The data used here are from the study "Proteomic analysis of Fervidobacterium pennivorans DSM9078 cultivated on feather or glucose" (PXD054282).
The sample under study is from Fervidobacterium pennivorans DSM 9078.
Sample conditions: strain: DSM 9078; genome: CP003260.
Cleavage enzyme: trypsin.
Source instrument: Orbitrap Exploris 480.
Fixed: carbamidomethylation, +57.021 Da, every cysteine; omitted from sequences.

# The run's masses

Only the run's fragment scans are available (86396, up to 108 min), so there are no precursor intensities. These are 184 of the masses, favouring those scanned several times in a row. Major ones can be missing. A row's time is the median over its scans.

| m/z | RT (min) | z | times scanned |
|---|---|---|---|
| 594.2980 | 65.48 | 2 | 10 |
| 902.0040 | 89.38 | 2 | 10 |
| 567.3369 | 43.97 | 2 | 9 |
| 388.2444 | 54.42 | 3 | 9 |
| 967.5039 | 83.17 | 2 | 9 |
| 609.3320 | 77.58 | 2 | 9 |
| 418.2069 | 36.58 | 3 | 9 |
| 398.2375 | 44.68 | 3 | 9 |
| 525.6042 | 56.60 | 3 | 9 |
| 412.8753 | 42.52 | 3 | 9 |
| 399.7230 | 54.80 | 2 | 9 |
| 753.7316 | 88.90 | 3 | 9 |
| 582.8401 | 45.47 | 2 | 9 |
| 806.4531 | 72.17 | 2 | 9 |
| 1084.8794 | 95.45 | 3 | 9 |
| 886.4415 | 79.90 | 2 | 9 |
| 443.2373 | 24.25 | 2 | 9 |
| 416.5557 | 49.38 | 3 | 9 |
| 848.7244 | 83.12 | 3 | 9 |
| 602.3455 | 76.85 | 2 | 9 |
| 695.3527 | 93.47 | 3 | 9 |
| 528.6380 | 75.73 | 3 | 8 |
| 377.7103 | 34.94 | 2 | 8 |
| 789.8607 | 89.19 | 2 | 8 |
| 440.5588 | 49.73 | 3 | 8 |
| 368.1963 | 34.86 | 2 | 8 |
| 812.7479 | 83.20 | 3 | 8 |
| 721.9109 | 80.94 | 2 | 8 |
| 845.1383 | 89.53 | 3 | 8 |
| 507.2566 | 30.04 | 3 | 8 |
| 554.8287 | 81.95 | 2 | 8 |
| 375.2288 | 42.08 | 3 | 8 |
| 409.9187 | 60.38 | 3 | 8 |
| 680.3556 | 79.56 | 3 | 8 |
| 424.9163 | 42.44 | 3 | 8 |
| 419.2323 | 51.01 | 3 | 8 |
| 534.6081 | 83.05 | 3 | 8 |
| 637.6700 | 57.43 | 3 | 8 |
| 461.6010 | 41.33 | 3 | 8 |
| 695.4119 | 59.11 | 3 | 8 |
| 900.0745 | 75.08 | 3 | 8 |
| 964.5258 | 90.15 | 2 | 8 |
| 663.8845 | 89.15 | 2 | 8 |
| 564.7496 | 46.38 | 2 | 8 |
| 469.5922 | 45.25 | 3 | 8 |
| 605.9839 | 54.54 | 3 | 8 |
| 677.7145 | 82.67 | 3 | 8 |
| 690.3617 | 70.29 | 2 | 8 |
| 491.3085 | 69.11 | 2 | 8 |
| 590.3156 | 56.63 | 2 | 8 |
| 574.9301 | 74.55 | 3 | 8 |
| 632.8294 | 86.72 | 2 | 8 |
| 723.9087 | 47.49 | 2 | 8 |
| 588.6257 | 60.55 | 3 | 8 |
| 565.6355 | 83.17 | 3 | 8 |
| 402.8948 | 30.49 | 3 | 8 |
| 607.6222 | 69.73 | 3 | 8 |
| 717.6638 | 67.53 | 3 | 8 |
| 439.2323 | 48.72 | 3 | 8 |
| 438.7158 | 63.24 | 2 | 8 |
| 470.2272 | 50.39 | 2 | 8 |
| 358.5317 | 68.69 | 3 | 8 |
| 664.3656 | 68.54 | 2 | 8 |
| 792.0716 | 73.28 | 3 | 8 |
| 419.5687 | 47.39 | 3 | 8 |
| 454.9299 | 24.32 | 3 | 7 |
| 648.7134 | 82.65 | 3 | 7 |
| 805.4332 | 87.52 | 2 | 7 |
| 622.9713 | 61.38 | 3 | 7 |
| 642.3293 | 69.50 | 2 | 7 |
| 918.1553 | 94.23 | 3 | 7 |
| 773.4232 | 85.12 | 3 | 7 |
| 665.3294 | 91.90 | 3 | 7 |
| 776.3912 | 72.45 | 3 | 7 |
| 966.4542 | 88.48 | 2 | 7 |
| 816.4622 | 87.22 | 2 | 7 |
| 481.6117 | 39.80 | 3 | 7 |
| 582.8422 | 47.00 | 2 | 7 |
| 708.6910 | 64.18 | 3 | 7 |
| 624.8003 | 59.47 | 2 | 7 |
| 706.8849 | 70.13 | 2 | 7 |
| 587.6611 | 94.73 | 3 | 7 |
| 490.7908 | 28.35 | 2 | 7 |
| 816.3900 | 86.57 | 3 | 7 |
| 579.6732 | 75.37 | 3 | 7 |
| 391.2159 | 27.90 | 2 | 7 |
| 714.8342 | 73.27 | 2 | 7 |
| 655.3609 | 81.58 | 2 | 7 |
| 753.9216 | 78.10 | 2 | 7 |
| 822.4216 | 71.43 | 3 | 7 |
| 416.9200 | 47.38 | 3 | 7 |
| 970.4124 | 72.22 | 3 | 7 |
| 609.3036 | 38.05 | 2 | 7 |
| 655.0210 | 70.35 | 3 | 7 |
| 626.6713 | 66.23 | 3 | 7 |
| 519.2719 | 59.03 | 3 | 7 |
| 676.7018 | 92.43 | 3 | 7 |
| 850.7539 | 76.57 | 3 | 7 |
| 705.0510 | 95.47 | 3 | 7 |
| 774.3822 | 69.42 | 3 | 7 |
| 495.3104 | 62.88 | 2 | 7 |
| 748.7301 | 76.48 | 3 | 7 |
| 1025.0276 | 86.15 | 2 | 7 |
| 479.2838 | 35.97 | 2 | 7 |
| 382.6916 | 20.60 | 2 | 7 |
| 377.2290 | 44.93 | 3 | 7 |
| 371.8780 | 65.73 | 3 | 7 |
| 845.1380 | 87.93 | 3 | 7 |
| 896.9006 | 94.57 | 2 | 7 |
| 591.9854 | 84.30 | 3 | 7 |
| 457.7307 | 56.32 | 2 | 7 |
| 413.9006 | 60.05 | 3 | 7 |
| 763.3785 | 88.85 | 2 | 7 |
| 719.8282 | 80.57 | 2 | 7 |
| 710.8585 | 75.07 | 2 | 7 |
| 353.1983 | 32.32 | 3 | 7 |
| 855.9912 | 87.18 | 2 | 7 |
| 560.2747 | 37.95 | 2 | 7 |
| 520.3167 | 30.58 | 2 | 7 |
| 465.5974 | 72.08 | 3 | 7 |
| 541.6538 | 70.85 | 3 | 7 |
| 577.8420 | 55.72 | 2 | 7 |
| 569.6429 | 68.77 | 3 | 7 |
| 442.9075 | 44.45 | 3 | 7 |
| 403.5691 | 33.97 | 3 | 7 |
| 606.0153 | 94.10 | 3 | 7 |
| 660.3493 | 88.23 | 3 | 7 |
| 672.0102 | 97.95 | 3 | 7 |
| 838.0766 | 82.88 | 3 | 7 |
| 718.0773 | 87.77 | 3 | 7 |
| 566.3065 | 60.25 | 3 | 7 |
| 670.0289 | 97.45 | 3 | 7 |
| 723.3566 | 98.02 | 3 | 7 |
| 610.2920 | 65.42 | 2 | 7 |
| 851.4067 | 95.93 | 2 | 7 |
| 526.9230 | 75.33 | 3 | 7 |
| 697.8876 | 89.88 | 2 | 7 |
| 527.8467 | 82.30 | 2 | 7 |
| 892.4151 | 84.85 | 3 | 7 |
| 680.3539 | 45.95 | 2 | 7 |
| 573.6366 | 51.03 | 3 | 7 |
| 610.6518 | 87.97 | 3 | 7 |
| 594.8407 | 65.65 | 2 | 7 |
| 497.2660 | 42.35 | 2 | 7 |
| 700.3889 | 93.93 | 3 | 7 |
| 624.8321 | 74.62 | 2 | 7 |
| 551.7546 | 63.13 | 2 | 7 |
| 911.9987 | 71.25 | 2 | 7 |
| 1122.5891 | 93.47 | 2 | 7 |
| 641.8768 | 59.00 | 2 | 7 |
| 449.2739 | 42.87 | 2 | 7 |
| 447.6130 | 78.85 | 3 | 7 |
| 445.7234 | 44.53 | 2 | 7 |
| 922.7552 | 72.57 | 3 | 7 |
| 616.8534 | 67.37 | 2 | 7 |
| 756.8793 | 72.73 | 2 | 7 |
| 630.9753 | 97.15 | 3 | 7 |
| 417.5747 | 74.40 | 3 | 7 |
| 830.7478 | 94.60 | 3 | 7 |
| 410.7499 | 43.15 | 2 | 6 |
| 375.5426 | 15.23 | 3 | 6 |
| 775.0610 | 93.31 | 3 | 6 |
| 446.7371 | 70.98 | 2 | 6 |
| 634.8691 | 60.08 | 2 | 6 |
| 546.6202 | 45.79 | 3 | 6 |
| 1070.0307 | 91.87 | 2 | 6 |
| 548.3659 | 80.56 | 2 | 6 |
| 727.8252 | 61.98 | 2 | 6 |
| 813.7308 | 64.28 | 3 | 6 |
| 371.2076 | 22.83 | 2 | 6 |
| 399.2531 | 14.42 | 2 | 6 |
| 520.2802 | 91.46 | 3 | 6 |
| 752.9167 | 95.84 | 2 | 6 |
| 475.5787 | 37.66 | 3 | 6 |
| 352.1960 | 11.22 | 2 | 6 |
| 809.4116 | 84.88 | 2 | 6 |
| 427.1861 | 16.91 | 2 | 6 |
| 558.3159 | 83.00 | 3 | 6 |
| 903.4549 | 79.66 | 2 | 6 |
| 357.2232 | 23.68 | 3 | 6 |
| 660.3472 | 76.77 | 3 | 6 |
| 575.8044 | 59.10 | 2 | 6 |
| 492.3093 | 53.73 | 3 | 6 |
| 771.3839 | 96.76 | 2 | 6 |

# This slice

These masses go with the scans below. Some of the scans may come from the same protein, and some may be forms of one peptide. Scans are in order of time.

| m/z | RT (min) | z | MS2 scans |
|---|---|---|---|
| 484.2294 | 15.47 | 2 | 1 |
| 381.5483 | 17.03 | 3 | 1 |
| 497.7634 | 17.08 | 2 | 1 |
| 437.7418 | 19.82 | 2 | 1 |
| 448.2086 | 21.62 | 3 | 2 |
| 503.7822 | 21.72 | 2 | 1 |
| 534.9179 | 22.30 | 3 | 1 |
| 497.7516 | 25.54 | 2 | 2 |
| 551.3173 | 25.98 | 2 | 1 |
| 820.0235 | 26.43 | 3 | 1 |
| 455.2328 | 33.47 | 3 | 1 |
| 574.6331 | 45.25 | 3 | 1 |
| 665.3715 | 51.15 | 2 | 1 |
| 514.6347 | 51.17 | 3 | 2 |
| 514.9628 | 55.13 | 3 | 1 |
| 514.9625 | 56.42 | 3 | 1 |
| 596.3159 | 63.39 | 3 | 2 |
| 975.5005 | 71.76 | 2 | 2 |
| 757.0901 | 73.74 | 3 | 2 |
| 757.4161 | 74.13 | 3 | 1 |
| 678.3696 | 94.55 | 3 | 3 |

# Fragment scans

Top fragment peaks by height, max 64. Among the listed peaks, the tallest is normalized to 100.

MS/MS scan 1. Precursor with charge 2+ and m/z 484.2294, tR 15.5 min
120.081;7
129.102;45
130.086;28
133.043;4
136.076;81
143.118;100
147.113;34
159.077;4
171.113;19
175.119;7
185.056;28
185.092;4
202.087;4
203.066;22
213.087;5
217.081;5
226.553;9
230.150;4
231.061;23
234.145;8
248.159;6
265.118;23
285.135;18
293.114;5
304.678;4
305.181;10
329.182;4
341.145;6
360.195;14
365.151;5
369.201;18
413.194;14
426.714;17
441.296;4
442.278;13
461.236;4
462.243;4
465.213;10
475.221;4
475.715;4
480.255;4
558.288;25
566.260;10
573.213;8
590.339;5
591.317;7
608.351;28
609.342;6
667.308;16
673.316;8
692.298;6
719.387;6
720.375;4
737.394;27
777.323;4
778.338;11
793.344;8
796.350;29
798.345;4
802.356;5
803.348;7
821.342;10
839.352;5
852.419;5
Peptide matches:
1. DDEGRFTK: confident
Protein: Isoleucine--tRNA ligase (ileS, Q9XDB4)
What each peak is: 120.081 [imm F], 129.102 [y1-H2O+], 130.086 [y1-NH3+], 147.113 [y1+], 203.066 [a2+], 230.150 [y2-H2O+], 231.061 [b2+], 248.159 [y2+], 304.678 [y5++], 360.195 [y6-H2O++], 369.201 [y6++], 426.714 [y7++], 462.243 [int GRFT], 475.221 [prec-H2O++], 475.715 [prec-NH3++], 590.339 [y5-H2O+], 608.351 [y5+], 719.387 [y6-H2O+], 737.394 [y6+], 793.344 [a7+], 821.342 [b7+], 852.419 [y7+]

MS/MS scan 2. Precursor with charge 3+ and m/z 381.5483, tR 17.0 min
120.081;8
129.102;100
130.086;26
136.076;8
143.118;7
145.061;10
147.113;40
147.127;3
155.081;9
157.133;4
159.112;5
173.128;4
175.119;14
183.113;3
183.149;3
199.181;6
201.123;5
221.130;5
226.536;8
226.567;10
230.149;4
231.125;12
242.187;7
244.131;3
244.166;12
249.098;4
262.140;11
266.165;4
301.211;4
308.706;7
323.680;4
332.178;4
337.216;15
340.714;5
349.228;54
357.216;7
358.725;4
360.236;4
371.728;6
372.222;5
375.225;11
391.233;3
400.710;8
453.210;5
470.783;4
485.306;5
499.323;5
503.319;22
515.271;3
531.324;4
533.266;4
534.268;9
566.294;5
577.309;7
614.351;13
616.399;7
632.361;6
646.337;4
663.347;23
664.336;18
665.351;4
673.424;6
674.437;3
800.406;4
Peptide matches:
1. LTKHPLYDR: probable
Protein: Isoleucine--tRNA ligase (ileS, Q9XDB4)
What each peak is: 136.076 [imm Y], 175.119 [y1+], 332.178 [y5++], 400.710 [y6++], 453.210 [y3+], 566.294 [y4+], 663.347 [y5+], 800.406 [y6+]
Further peaks fit a co-eluting peptide: SGIKIDK [z=2] - 145.061 [b2+], 147.113 [y1+], 262.140 [y2+], 375.225 [y3+], 499.323 [b5+], 503.319 [y4+], 614.351 [b6+], 616.399 [y5+], 673.424 [y6+]

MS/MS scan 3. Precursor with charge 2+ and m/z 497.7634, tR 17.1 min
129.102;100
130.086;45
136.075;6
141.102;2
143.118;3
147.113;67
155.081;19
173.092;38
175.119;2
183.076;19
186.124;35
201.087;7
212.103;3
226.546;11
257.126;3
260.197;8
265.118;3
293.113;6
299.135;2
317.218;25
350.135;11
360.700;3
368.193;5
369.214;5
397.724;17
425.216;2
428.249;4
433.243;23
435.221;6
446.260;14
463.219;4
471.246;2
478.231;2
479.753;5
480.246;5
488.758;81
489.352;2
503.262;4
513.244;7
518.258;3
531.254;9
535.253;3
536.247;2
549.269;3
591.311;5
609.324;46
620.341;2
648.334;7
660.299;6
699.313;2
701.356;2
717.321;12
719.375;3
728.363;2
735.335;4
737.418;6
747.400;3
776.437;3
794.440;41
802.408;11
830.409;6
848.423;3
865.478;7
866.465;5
Peptide matches:
1. EAGKYEGLK: confident
Protein: Isoleucine--tRNA ligase (ileS, Q9XDB4)
What each peak is: 129.102 [y1-H2O+], 130.086 [y1-NH3+], 136.075 [imm Y], 147.113 [y1+], 173.092 [a2+], 183.076 [b2-H2O+], 186.124 [int GK], 201.087 [b2+], 260.197 [y2+], 265.118 [int YE-CO], 293.113 [int YE], 317.218 [y3+], 350.135 [int YEG], 360.700 [y6-NH3++], 368.193 [b4-H2O+], 369.214 [y6++], 397.724 [y7++], 428.249 [y4-H2O+], 433.243 [y8++], 446.260 [y4+], 463.219 [int YEGL], 478.231 [int GKYE], 488.758 [prec-H2O++], 531.254 [b5-H2O+], 549.269 [b5+], 591.311 [y5-H2O+], 609.324 [y5+], 660.299 [b6-H2O+], 717.321 [b7-H2O+], 735.335 [b7+], 737.418 [y6+], 776.437 [y7-H2O+], 794.440 [y7+], 830.409 [b8-H2O+], 848.423 [b8+], 865.478 [y8+]

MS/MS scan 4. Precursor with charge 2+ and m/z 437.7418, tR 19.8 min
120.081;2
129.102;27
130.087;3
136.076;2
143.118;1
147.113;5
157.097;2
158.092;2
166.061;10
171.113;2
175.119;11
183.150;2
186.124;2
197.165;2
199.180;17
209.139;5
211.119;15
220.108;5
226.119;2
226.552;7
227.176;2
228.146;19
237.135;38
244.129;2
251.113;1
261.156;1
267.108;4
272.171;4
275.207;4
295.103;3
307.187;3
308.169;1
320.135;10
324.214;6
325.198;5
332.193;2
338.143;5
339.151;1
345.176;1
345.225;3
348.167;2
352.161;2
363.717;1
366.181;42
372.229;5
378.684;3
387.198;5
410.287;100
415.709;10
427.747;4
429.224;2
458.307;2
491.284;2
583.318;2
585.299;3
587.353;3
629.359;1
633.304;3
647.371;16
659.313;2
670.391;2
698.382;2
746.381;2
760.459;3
Peptide matches:
1. KIWDANK: likely
Protein: Isoleucine--tRNA ligase (ileS, Q9XDB4), if the peptide is right
What each peak is: 129.102 [y1-H2O+], 130.087 [y1-NH3+], 147.113 [y1+], 244.129 [y2-NH3+], 261.156 [y2+], 332.193 [y3+], 633.304 [y5+], 746.381 [y6+]

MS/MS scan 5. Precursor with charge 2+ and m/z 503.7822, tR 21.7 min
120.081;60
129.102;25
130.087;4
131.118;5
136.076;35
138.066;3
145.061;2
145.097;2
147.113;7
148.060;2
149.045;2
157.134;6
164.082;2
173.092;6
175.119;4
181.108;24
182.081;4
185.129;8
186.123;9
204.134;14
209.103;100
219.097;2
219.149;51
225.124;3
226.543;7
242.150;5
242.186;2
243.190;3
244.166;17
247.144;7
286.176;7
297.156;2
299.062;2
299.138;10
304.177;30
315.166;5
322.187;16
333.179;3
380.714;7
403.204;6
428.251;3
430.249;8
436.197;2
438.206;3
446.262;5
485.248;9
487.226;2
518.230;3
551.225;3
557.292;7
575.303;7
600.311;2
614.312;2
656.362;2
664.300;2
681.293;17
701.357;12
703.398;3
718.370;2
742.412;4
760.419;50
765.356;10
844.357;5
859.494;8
Peptide matches:
1. FVGKELEGK: confident
Protein: Isoleucine--tRNA ligase (ileS, Q9XDB4)
What each peak is: 120.081 [imm F], 129.102 [y1-H2O+], 130.087 [y1-NH3+], 147.113 [y1+], 186.123 [y2-H2O+], 204.134 [y2+], 219.149 [a2+], 247.144 [b2+], 315.166 [y3-H2O+], 333.179 [y3+], 380.714 [y7++], 428.251 [y4-H2O+], 430.249 [y8++], 446.262 [y4+], 557.292 [y5-H2O+], 575.303 [y5+], 703.398 [y6+], 742.412 [y7-H2O+], 760.419 [y7+], 859.494 [y8+]
Further peaks fit a co-eluting peptide: YYYDNNR [z=2] - 175.119 [y1+], 403.204 [y3+], 518.230 [y4+], 681.293 [y5+], 844.357 [y6+]

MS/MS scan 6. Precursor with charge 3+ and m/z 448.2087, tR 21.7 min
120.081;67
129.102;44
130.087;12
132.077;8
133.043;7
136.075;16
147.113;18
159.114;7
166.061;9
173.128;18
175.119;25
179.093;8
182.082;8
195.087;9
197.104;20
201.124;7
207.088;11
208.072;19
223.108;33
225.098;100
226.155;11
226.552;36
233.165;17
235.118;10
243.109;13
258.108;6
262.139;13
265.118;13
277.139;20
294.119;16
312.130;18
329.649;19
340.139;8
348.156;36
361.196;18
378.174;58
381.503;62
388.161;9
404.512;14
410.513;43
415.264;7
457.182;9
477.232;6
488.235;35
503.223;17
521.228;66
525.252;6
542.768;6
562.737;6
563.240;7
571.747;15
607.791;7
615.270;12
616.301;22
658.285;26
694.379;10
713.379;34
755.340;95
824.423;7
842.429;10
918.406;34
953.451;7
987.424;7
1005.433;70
Peptide matches:
1. ISHSYPHCWR: confident
Protein: Isoleucine--tRNA ligase (ileS, Q9XDB4)
What each peak is: 133.043 [imm C(cam)], 136.075 [imm Y], 173.128 [a2+], 175.119 [y1+], 201.124 [b2+], 294.119 [int SHS-H2O], 312.130 [int SHS], 329.649 [y4++], 348.156 [int SYP], 361.196 [y2+], 378.174 [y5++], 381.503 [y8+++], 388.161 [int HSY], 410.513 [y9+++], 503.223 [y7++], 521.228 [y3+], 562.737 [y8-H2O++], 563.240 [y8-NH3++], 571.747 [y8++], 615.270 [y9++], 658.285 [y4+], 755.340 [y5+], 918.406 [y6+], 987.424 [y7-H2O+], 1005.433 [y7+]

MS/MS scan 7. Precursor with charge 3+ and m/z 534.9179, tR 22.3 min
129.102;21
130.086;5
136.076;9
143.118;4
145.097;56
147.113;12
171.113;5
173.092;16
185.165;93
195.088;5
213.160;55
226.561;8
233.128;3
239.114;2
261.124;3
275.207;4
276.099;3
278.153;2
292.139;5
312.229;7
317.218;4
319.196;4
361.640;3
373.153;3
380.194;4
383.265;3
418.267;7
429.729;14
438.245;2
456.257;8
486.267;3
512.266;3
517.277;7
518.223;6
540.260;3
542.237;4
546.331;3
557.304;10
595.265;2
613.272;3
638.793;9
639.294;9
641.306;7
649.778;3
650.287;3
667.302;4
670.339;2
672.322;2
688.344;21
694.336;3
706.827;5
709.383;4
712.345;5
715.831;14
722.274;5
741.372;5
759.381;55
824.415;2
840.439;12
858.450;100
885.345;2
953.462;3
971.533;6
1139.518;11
Peptide matches:
1. TAPGHGEEDYQTGLK: confident
Protein: Isoleucine--tRNA ligase (ileS, Q9XDB4)
What each peak is: 129.102 [y1-H2O+], 130.086 [y1-NH3+], 136.076 [imm Y], 145.097 [a2+], 147.113 [y1+], 173.092 [b2+], 261.124 [b6++], 292.139 [int PGH], 317.218 [y3+], 418.267 [y4+], 546.331 [y5+], 638.793 [y11++], 639.294 [y11++ iso1], 650.287 [b7+], 667.302 [y12++], 706.827 [y13-H2O++], 709.383 [y6+], 715.831 [y13++], 824.415 [y7+], 953.462 [y8+], 1139.518 [y10+]

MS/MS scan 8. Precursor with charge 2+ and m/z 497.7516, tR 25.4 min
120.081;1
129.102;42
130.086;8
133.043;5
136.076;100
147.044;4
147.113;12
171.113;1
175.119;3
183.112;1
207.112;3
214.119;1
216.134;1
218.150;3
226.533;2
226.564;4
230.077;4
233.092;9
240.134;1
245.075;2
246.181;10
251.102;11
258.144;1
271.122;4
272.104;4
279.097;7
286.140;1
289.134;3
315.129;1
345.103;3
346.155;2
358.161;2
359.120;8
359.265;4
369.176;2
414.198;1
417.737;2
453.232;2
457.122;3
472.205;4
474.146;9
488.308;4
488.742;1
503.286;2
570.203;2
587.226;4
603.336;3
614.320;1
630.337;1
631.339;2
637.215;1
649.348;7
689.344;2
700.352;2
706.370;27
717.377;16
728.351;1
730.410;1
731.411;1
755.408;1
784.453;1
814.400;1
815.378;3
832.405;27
Peptide matches:
1. CKGPVMFR: confident
Protein: Isoleucine--tRNA ligase (ileS, Q9XDB4)
What each peak is: 120.081 [imm F], 133.043 [a1+], 175.119 [y1+], 271.122 [b2-H2O+], 272.104 [b2-NH3+], 289.134 [b2+], 346.155 [b3+], 417.737 [y7++], 453.232 [y3+], 488.742 [prec-H2O++], 649.348 [y5+], 689.344 [y6-NH3+], 706.370 [y6+]
Further peaks fit a co-eluting peptide: YDNDEIVK [z=2] - 147.113 [y1+], 246.181 [y2+], 279.097 [b2+], 359.265 [y3+], 488.308 [y4+], 603.336 [y5+], 637.215 [b5+], 717.377 [y6+], 832.405 [y7+]

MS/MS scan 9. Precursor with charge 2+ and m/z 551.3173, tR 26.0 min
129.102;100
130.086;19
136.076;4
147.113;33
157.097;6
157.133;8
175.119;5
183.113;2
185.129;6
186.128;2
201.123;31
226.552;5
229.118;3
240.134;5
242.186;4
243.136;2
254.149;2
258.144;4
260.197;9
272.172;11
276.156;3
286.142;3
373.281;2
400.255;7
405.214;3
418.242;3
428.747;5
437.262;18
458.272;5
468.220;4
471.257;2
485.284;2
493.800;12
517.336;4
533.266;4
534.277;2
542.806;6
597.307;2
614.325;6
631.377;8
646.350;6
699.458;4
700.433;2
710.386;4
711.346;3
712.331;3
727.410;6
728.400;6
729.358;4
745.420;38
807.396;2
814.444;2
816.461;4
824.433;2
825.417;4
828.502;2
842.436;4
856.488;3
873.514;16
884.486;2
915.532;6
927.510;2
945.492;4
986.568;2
Peptide matches:
1. DLKNNGSLIK: confident
Protein: Isoleucine--tRNA ligase (ileS, Q9XDB4)
What each peak is: 129.102 [y1-H2O+], 130.086 [y1-NH3+], 147.113 [y1+], 201.123 [a2+], 229.118 [b2+], 240.134 [int GSL-H2O], 242.186 [y2-H2O+], 258.144 [int GSL], 260.197 [y2+], 373.281 [y3+], 428.747 [y8-NH3++], 437.262 [y8++], 471.257 [b4+], 493.800 [y9++], 517.336 [y5+], 542.806 [prec-NH3++], 631.377 [y6+], 711.346 [b7-H2O+], 712.331 [b7-NH3+], 727.410 [y7-H2O+], 728.400 [y7-NH3+], 729.358 [b7+], 745.420 [y7+], 814.444 [a8+], 824.433 [b8-H2O+], 825.417 [b8-NH3+], 842.436 [b8+], 856.488 [y8-NH3+], 873.514 [y8+]

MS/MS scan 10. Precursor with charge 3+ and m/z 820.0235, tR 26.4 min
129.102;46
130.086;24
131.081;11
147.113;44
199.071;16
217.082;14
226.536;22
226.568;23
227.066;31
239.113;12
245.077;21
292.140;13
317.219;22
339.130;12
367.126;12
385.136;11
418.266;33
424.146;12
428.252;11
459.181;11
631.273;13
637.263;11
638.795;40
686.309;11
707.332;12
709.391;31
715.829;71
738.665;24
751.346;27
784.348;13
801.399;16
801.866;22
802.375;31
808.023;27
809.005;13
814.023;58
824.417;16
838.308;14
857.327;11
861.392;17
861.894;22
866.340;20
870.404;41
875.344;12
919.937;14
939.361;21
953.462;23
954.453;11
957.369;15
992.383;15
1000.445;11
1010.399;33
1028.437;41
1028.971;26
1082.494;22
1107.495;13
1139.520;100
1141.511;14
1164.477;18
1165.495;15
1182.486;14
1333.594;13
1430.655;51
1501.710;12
Compared with scan 7, the neutral mass is about 855.32 Da heavier. Recurring here: scan 7's y3+, y4+, y6+, y7+, y8+, y10+, y11++ and y13++.
Peptide matches:
1. EDGTGCVHTAPGHGEEDYQTGLK: confident
Protein: Isoleucine--tRNA ligase (ileS, Q9XDB4)
What each peak is: 129.102 [y1-H2O+], 130.086 [y1-NH3+], 147.113 [y1+], 217.082 [a2+], 227.066 [b2-H2O+], 239.113 [int HT], 245.077 [b2+], 292.140 [int PGH], 317.219 [y3+], 385.136 [b4-H2O+], 418.266 [y4+], 638.795 [y11++], 709.391 [y6+], 715.829 [y13++], 738.665 [y21+++], 751.346 [y14++], 801.866 [y15++], 814.023 [prec-H2O+++], 824.417 [y7+], 838.308 [b8-H2O+], 861.392 [y16-H2O++], 861.894 [y16-NH3++], 866.340 [b17-H2O++], 870.404 [y16++], 875.344 [b17++], 919.937 [y17++], 939.361 [b9-H2O+], 953.462 [y8+], 957.369 [b9+], 1010.399 [b10-H2O+], 1082.494 [y9+], 1107.495 [y21++], 1139.520 [y10+], 1164.477 [b12-H2O+], 1182.486 [b12+], 1333.594 [y12+], 1430.655 [y13+]

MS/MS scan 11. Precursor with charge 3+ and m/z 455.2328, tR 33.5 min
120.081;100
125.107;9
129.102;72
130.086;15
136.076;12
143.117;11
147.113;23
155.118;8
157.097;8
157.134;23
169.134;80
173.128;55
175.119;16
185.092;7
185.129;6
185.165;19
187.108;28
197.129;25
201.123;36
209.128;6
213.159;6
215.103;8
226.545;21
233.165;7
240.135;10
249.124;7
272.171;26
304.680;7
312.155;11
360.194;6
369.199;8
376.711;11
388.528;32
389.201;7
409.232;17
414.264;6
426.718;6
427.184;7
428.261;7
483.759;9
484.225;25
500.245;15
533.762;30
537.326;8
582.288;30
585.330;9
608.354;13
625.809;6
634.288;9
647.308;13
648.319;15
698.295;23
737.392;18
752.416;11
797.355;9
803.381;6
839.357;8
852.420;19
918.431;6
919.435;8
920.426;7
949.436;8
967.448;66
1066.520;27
Against scan 1, the neutral mass is about 396.23 Da heavier. Recurring here: that scan's y1+, y5+, y5++, y6+, y6++, y7+ and y7++.
Peptide matches:
1. LSPVDDEGRFTK: confident
Protein: Isoleucine--tRNA ligase (ileS, Q9XDB4)
What each peak is: 120.081 [imm F], 129.102 [y1-H2O+], 130.086 [y1-NH3+], 147.113 [y1+], 157.097 [int SP-CO], 169.134 [int PV-CO], 173.128 [a2+], 185.092 [int SP], 187.108 [int VD-CO], 197.129 [int PV], 201.123 [b2+], 215.103 [int VD], 249.124 [int FT], 304.680 [y5++], 312.155 [int PVD], 360.194 [y6-H2O++], 369.199 [y6++], 388.528 [y10+++], 426.718 [y7++], 427.184 [int PVDD], 484.225 [y8++], 533.762 [y9++], 582.288 [y10++], 608.354 [y5+], 625.809 [y11++], 737.392 [y6+], 852.420 [y7+], 949.436 [y8-H2O+], 967.448 [y8+], 1066.520 [y9+]

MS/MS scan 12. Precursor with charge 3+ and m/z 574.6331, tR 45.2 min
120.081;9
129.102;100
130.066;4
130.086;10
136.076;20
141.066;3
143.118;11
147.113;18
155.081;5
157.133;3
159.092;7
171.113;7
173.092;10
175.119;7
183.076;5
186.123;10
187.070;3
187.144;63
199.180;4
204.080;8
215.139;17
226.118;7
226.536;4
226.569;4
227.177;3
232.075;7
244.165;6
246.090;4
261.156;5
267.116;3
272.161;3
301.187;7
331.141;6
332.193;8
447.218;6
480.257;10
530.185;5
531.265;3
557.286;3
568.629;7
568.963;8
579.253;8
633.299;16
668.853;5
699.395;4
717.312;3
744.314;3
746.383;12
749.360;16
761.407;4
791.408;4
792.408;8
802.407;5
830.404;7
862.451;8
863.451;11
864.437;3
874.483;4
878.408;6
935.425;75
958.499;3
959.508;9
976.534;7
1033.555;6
Peptide matches:
1. EAGKYEGLKIWDANK: confident
Protein: Isoleucine--tRNA ligase (ileS, Q9XDB4)
What each peak is: 129.102 [y1-H2O+], 130.086 [y1-NH3+], 136.076 [imm Y], 147.113 [y1+], 159.092 [imm W], 173.092 [a2+], 183.076 [b2-H2O+], 261.156 [y2+], 331.141 [b6-NH3++], 332.193 [y3+], 447.218 [y4+], 568.629 [prec-H2O+++], 568.963 [prec-NH3+++], 633.299 [y5+], 668.853 [y11++], 746.383 [y6+], 761.407 [y13++], 830.404 [b8-H2O+], 874.483 [y7+], 958.499 [b9-H2O+]
Further peaks fit a co-eluting peptide: TIGEGLSMGER [z=2] - 175.119 [y1+], 215.139 [b2+], 272.161 [b3+], 579.253 [y5+], 749.360 [y7+], 878.408 [y8+], 935.425 [y9+]

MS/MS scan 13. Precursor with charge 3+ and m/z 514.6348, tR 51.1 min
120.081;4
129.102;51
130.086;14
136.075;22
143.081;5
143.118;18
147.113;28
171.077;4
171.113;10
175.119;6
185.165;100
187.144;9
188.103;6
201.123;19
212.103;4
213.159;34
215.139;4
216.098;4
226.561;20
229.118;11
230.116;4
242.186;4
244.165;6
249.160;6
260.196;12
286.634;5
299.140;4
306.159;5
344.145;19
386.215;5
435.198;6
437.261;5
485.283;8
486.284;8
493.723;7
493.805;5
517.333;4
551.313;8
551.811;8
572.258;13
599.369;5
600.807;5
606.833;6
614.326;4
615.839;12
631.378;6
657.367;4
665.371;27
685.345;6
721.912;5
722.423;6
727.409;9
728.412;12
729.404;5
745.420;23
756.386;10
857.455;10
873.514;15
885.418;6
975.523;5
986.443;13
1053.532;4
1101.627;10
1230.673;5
Relative to scan 9, the neutral mass is about 440.26 Da heavier. Shared peaks include that scan's y1+, y2+, y5+, y6+, y7+, y8+, y8++ and y9++.
Peptide matches:
1. VIVEDLKNNGSLIK: confident
Protein: Isoleucine--tRNA ligase (ileS, Q9XDB4)
What each peak is: 129.102 [y1-H2O+], 130.086 [y1-NH3+], 147.113 [y1+], 185.165 [a2+], 187.144 [y3++], 201.123 [int SL], 213.159 [b2+], 229.118 [int VE], 242.186 [y2-H2O+], 260.196 [y2+], 344.145 [int VED], 437.261 [y8++], 493.805 [y9++], 517.333 [y5+], 551.313 [y10++], 551.811 [y10++ iso1], 606.833 [y11-H2O++], 615.839 [y11++], 631.378 [y6+], 665.371 [y12++], 721.912 [y13++], 727.409 [y7-H2O+], 745.420 [y7+], 873.514 [y8+], 1101.627 [y10+], 1230.673 [y11+]
Further peaks fit a co-eluting peptide: NTQTITEALHEMR [z=3] - 175.119 [y1+], 216.098 [b2+], 306.159 [y2+], 572.258 [y4+], 685.345 [y5+], 756.386 [y6+], 885.418 [y7+]

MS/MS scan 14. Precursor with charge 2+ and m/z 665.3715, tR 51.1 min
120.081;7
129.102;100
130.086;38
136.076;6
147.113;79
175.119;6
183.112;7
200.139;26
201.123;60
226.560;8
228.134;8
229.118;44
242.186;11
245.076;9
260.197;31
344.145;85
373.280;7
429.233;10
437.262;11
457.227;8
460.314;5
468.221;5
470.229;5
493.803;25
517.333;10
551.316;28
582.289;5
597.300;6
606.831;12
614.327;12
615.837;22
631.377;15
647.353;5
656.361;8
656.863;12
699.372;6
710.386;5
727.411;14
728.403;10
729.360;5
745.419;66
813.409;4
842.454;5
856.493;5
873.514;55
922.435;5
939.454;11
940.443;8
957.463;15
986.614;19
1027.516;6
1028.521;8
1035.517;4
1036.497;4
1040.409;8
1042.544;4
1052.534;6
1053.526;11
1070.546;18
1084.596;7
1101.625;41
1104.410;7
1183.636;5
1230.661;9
Compared with scan 13, this peptide measures about 212.15 Da lighter. Recurring here: scan 13's y7+, y8+, y8++, y9++, y10+, y10++, y11+ and y11++.
Peptide matches:
1. VEDLKNNGSLIK: confident
Protein: Isoleucine--tRNA ligase (ileS, Q9XDB4)
What each peak is: 129.102 [y1-H2O+], 130.086 [y1-NH3+], 147.113 [y1+], 201.123 [a2+], 229.118 [b2+], 242.186 [y2-H2O+], 245.076 [int ED], 260.197 [y2+], 344.145 [b3+], 373.280 [y3+], 429.233 [a4+], 437.262 [y8++], 457.227 [b4+], 460.314 [y4+], 470.229 [b9-H2O++], 493.803 [y9++], 517.333 [y5+], 551.316 [y10++], 606.831 [y11-H2O++], 615.837 [y11++], 631.377 [y6+], 656.361 [prec-H2O++], 656.863 [prec-NH3++], 699.372 [b6+], 727.411 [y7-H2O+], 745.419 [y7+], 813.409 [b7+], 856.493 [y8-NH3+], 873.514 [y8+], 939.454 [b9-H2O+], 940.443 [b9-NH3+], 957.463 [b9+], 1052.534 [b10-H2O+], 1053.526 [b10-NH3+], 1070.546 [b10+], 1084.596 [y10-NH3+], 1101.625 [y10+], 1183.636 [b11+], 1230.661 [y11+]

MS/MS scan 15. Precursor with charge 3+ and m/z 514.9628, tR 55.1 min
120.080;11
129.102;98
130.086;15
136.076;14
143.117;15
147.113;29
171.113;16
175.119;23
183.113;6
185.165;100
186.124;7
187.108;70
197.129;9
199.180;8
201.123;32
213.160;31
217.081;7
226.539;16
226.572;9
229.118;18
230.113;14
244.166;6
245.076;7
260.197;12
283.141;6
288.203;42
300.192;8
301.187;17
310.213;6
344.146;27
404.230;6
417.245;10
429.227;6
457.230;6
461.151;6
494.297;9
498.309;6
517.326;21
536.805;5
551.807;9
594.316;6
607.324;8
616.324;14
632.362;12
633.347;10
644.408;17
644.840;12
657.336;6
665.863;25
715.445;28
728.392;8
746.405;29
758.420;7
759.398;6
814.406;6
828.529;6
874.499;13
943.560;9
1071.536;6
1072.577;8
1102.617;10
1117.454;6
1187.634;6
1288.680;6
Relative to scan 13, the neutral mass is about 0.98 Da heavier. Shared peaks include scan 13's b2+, y1+ and y2+. Shifted by that mass, divided by the ion's charge: that scan's y6+ to 632.362, y7+ to 746.405, y8+ to 874.499, y9++ to 494.297, y10+ to 1102.617.
Peptide matches:
1. VIVEDLKNN(deam)GSLIK: confident
Protein: Isoleucine--tRNA ligase (ileS, Q9XDB4)
What each peak is: 129.102 [y1-H2O+], 130.086 [y1-NH3+], 147.113 [y1+], 185.165 [a2+], 213.160 [b2+], 260.197 [y2+], 344.146 [int VED], 457.230 [int IVED], 494.297 [y9++], 551.807 [y10++], 607.324 [y11-H2O++], 616.324 [y11++], 632.362 [y6+], 633.347 [b12-H2O++], 665.863 [y12++], 728.392 [y7-H2O+], 746.405 [y7+], 874.499 [y8+], 1102.617 [y10+]

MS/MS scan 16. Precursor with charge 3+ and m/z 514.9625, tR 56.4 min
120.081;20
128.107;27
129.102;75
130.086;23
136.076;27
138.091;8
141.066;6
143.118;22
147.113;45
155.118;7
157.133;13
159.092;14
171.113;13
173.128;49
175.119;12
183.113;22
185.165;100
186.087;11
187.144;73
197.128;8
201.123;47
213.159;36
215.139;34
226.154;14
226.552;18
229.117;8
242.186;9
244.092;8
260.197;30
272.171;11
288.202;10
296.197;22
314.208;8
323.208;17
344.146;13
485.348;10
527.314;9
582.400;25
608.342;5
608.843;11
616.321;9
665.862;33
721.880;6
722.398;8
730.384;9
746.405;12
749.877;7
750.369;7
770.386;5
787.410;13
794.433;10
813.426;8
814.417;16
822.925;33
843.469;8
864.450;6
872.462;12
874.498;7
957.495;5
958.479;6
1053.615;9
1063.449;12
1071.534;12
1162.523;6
The same precursor as scan 15. The peaks in common include scan 15's b2+, y1+, y2+, y7+, y8+ and y12++.
Peptide matches:
1. VIVEDLKNN(deam)GSLIK: likely
2. VIVEDLKN(deam)NGSLIK: unlikely
The site of the modification is ambiguous.
Protein: Isoleucine--tRNA ligase (ileS, Q9XDB4)
What each peak is for the first candidate: 129.102 [y1-H2O+], 130.086 [y1-NH3+], 147.113 [y1+], 185.165 [a2+], 187.144 [y3++], 213.159 [b2+], 242.186 [y2-H2O+], 260.197 [y2+], 296.197 [int SLI-H2O], 314.208 [int SLI], 344.146 [int VED], 665.862 [y12++], 746.405 [y7+], 874.498 [y8+]

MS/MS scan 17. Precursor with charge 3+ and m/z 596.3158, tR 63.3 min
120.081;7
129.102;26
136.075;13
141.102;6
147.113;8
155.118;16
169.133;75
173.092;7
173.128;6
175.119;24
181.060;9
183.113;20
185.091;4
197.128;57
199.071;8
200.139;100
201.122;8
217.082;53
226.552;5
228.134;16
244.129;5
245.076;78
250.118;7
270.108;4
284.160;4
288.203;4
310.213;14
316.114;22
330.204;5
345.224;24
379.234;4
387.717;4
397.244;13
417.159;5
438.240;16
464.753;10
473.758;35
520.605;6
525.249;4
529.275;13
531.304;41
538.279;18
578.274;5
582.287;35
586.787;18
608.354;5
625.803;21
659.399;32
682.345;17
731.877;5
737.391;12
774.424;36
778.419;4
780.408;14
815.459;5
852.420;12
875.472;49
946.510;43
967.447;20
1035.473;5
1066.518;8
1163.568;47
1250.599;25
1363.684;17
Compared with scan 11, this peptide measures about 423.25 Da heavier. Recurring here: that scan's y1+, y5+, y6+, y7+, y8+, y9+, y10++ and y11++.
Peptide matches:
1. NLPVLSPVDDEGRFTK: confident
Protein: Isoleucine--tRNA ligase (ileS, Q9XDB4)
What each peak is: 120.081 [imm F], 129.102 [y1-H2O+], 147.113 [y1+], 200.139 [a2+], 228.134 [b2+], 284.160 [int SPV], 310.213 [int LPV], 397.244 [int PVLS], 520.605 [y14+++], 525.249 [y9-NH3++], 582.287 [y10++], 608.354 [y5+], 625.803 [y11++], 682.345 [y12++], 731.877 [y13++], 737.391 [y6+], 780.408 [y14++], 852.420 [y7+], 967.447 [y8+], 1066.518 [y9+], 1163.568 [y10+], 1250.599 [y11+], 1363.684 [y12+]

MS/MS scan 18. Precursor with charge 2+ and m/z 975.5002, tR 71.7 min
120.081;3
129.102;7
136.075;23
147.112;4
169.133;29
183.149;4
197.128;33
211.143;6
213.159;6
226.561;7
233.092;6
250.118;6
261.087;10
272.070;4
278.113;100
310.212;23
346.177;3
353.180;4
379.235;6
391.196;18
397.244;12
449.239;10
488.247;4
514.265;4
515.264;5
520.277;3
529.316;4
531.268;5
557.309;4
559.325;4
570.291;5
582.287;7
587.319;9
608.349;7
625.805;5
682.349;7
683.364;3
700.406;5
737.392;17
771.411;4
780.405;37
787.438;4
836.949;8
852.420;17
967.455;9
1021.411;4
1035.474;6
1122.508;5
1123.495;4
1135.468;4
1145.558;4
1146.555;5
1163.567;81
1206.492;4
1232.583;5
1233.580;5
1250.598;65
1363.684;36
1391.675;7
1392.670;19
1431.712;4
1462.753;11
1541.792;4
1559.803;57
Compared with scan 17, this peptide measures about 163.06 Da heavier. The peaks in common include scan 17's y8+, y10+, y10++, y11+, y11++, y12+, y12++ and y14++. Shifted by that mass: scan 17's b2+ to 391.196 (b3+ here).
Peptide matches:
1. YNLPVLSPVDDEGRFTK: confident
Protein: Isoleucine--tRNA ligase (ileS, Q9XDB4)
What each peak is: 120.081 [imm F], 129.102 [y1-H2O+], 136.075 [imm Y], 147.112 [y1+], 169.133 [int PV-CO], 183.149 [int LP-CO], 197.128 [int PV], 211.143 [int LP], 213.159 [int VL], 250.118 [a2+], 261.087 [b2-NH3+], 278.113 [b2+], 310.212 [int LPV], 391.196 [b3+], 397.244 [int PVLS], 488.247 [b4+], 559.325 [a5+], 570.291 [b5-NH3+], 582.287 [y10++], 587.319 [b5+], 608.349 [y5+], 625.805 [y11++], 682.349 [y12++], 700.406 [b6+], 737.392 [y6+], 780.405 [y14++], 787.438 [b7+], 836.949 [y15++], 852.420 [y7+], 967.455 [y8+], 1145.558 [y10-H2O+], 1163.567 [y10+], 1232.583 [y11-H2O+], 1233.580 [y11-NH3+], 1250.598 [y11+], 1363.684 [y12+], 1462.753 [y13+], 1541.792 [y14-H2O+], 1559.803 [y14+]

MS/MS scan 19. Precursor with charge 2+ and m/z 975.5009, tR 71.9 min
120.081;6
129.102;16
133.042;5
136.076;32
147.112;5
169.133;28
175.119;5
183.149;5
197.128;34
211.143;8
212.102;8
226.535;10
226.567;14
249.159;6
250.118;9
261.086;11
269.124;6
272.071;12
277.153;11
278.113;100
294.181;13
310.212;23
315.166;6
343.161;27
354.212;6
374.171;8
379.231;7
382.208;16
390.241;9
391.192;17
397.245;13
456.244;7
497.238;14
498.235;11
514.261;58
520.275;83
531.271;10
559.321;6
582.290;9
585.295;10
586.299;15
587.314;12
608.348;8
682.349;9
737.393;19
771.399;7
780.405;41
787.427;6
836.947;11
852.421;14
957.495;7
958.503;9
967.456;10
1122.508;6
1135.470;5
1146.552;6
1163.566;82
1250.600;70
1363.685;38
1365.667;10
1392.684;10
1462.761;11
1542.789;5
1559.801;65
Same precursor as scan 18 and at about the same time. The peaks in common include scan 18's y10++, y11+, y12+, y12++, y13+, y14+, y14++ and y15++.
Peptide matches:
1. YNLPVLSPVDDEGRFTK: confident
Protein: Isoleucine--tRNA ligase (ileS, Q9XDB4)
What each peak is: 120.081 [imm F], 129.102 [y1-H2O+], 136.076 [imm Y], 147.112 [y1+], 169.133 [int PV-CO], 183.149 [int LP-CO], 197.128 [int PV], 211.143 [int LP], 250.118 [a2+], 261.086 [b2-NH3+], 278.113 [b2+], 310.212 [int LPV], 374.171 [b3-NH3+], 391.192 [b3+], 397.245 [int PVLS], 559.321 [a5+], 582.290 [y10++], 587.314 [b5+], 608.348 [y5+], 682.349 [y12++], 737.393 [y6+], 771.399 [y14-H2O++], 780.405 [y14++], 787.427 [b7+], 836.947 [y15++], 852.421 [y7+], 967.456 [y8+], 1146.552 [y10-NH3+], 1163.566 [y10+], 1250.600 [y11+], 1363.685 [y12+], 1462.761 [y13+], 1542.789 [y14-NH3+], 1559.801 [y14+]

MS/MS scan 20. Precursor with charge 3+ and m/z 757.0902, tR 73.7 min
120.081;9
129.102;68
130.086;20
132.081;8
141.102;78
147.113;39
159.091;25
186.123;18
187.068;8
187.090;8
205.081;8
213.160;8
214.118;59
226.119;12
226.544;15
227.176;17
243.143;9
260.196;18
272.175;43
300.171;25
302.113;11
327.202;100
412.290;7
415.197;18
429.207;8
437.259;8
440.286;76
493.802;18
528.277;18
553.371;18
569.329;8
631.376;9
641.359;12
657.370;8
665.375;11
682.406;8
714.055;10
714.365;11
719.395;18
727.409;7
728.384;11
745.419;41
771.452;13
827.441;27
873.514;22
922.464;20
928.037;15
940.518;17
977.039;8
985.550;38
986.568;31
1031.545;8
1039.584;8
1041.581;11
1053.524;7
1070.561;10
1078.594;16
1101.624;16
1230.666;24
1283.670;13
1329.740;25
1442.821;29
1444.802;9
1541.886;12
Against scan 13, the neutral mass is about 727.37 Da heavier. The peaks in common include that scan's y6+, y7+, y8+, y8++, y9++, y10+, y11+ and y12++. Moved by the same mass: scan 13's b2+ to 940.518 (b8+ here).
Peptide matches:
1. IWDANKVIVEDLKNNGSLIK: confident
Protein: Isoleucine--tRNA ligase (ileS, Q9XDB4)
What each peak is: 129.102 [y1-H2O+], 130.086 [y1-NH3+], 147.113 [y1+], 159.091 [imm W], 213.160 [int VI], 227.176 [int LI], 243.143 [int NK], 260.196 [y2+], 272.175 [a2+], 300.171 [b2+], 302.113 [int WD], 415.197 [b3+], 429.207 [int DANK], 437.259 [y8++], 493.802 [y9++], 631.376 [y6+], 657.370 [y18+++], 665.375 [y12++], 719.395 [y19+++], 727.409 [y7-H2O+], 745.419 [y7+], 771.452 [y14++], 827.441 [b7+], 873.514 [y8+], 928.037 [y17++], 940.518 [b8+], 977.039 [y18-NH3++], 985.550 [y18++], 1039.584 [b9+], 1078.594 [y19++], 1101.624 [y10+], 1230.666 [y11+], 1283.670 [b11+], 1329.740 [y12+], 1442.821 [y13+], 1541.886 [y14+]

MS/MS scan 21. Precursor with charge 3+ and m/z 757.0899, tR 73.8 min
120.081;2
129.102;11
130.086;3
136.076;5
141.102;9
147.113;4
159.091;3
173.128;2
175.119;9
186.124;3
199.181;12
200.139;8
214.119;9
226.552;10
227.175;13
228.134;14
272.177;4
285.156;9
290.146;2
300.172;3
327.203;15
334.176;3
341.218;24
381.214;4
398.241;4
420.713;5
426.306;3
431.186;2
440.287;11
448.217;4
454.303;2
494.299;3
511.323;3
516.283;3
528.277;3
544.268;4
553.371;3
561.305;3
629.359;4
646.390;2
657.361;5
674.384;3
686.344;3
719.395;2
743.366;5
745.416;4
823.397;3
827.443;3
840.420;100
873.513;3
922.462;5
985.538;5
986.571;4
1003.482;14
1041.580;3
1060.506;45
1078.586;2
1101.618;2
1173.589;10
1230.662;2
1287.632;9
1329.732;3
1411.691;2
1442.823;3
The same precursor as scan 20 and at about the same time. Recurring here: scan 20's y8+, y10+, y11+, y12+, y13+, y18++, y19++ and y19+++.
Peptide matches:
1. IWDANKVIVEDLKNNGSLIK: probable
Protein: Isoleucine--tRNA ligase (ileS, Q9XDB4)
What each peak is: 129.102 [y1-H2O+], 130.086 [y1-NH3+], 147.113 [y1+], 159.091 [imm W], 272.177 [a2+], 300.172 [b2+], 719.395 [y19+++], 745.416 [y7+], 827.443 [b7+], 873.513 [y8+], 985.538 [y18++], 1078.586 [y19++], 1101.618 [y10+], 1230.662 [y11+], 1329.732 [y12+], 1442.823 [y13+]
Further peaks fit a co-eluting peptide: LLNLGYPGGPEIDR [z=2] - 175.119 [y1+], 227.175 [b2+], 290.146 [y2+], 341.218 [b3+], 454.303 [b4+], 511.323 [b5+], 674.384 [b6+], 686.344 [y6+], 743.366 [y7+], 840.420 [y8+], 1003.482 [y9+], 1060.506 [y10+], 1173.589 [y11+], 1287.632 [y12+]

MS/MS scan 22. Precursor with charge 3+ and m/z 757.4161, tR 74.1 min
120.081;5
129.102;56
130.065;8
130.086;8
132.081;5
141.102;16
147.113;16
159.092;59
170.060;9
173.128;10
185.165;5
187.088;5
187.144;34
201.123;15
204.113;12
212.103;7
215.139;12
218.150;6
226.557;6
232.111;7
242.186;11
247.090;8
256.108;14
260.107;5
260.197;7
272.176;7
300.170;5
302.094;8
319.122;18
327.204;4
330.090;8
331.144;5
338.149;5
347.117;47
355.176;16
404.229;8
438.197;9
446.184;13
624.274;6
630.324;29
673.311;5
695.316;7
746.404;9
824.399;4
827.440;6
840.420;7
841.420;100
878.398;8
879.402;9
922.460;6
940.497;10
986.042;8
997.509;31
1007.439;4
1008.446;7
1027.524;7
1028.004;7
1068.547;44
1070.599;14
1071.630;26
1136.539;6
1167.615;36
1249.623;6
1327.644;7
Peptide matches:
1. WIKNVGEKFFEFELEILK picked at isotope +1: likely
What each peak is: 120.081 [imm F], 129.102 [y1-H2O+], 130.086 [y1-NH3+], 147.113 [y1+], 159.092 [imm W], 187.144 [y3++], 242.186 [y2-H2O+], 260.197 [y2+], 272.176 [a2+], 300.170 [b2+], 827.440 [b7+]

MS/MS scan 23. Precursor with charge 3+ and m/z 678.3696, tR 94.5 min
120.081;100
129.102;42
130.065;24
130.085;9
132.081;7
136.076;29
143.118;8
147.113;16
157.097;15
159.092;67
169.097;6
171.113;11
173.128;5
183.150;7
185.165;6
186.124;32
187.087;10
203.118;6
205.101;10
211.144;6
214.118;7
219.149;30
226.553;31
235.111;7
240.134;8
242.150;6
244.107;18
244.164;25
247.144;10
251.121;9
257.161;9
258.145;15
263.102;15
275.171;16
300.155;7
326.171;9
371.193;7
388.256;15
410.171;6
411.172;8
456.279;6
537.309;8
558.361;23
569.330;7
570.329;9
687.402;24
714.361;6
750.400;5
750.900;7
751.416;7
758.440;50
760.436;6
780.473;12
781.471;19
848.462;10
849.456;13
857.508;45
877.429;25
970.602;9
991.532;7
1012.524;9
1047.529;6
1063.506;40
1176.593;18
Peptide matches:
1. IKVDEEYWIVAEGLLQK: confident
Protein: Isoleucine--tRNA ligase (ileS, Q9XDB4)
What each peak is: 129.102 [y1-H2O+], 130.085 [y1-NH3+], 136.076 [imm Y], 143.118 [int VA-CO], 147.113 [y1+], 159.092 [imm W], 171.113 [int VA], 242.150 [int LQ], 257.161 [y2-H2O+], 258.145 [y2-NH3+], 275.171 [y2+], 300.155 [int VAE], 371.193 [int AEGL], 388.256 [y3+], 456.279 [b4+], 558.361 [y5+], 570.329 [y10-NH3++], 687.402 [y6+], 714.361 [b6+], 758.440 [y7+], 857.508 [y8+], 877.429 [b7+], 1063.506 [b8+], 1176.593 [b9+]

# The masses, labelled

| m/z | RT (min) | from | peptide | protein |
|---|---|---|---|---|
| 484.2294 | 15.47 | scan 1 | DDEGRFTK | ileS |
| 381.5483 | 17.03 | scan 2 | LTKHPLYDR | ileS |
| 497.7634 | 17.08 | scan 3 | EAGKYEGLK | ileS |
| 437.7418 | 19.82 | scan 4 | KIWDANK (uncertain) | ileS, if the peptide is right |
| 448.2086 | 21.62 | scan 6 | ISHSYPHCWR | ileS |
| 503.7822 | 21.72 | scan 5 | FVGKELEGK | ileS |
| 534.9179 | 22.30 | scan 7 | TAPGHGEEDYQTGLK | ileS |
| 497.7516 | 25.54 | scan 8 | CKGPVMFR | ileS |
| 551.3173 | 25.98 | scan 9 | DLKNNGSLIK | ileS |
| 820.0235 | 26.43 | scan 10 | EDGTGCVHTAPGHGEEDYQTGLK | ileS |
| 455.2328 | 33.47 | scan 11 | LSPVDDEGRFTK | ileS |
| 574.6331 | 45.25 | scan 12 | EAGKYEGLKIWDANK | ileS |
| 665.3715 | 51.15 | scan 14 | VEDLKNNGSLIK | ileS |
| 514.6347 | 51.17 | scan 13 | VIVEDLKNNGSLIK | ileS |
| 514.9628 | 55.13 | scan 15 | VIVEDLKNN(deam)GSLIK | ileS |
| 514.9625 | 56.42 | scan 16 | VIVEDLKNN(deam)GSLIK (site uncertain) | ileS |
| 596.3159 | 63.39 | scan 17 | NLPVLSPVDDEGRFTK | ileS |
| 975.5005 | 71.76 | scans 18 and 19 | YNLPVLSPVDDEGRFTK | ileS |
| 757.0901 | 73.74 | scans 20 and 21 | IWDANKVIVEDLKNNGSLIK | ileS |
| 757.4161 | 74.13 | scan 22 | WIKNVGEKFFEFELEILK picked at isotope +1 (uncertain) | - |
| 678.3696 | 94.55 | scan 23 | IKVDEEYWIVAEGLLQK | ileS |

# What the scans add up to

- Scans 1, 2, 3, 5, 6, 7, 8, 9, 10, 11, 12, 13, 14, 15, 16, 17, 18, 19, 20, 21 and 23: 17 peptides of Isoleucine--tRNA ligase (ileS, Q9XDB4). These scans cover residues 250-266, 281-298, 311-379 and 383-400 of its 912 residues. Scan 4 may belong here too.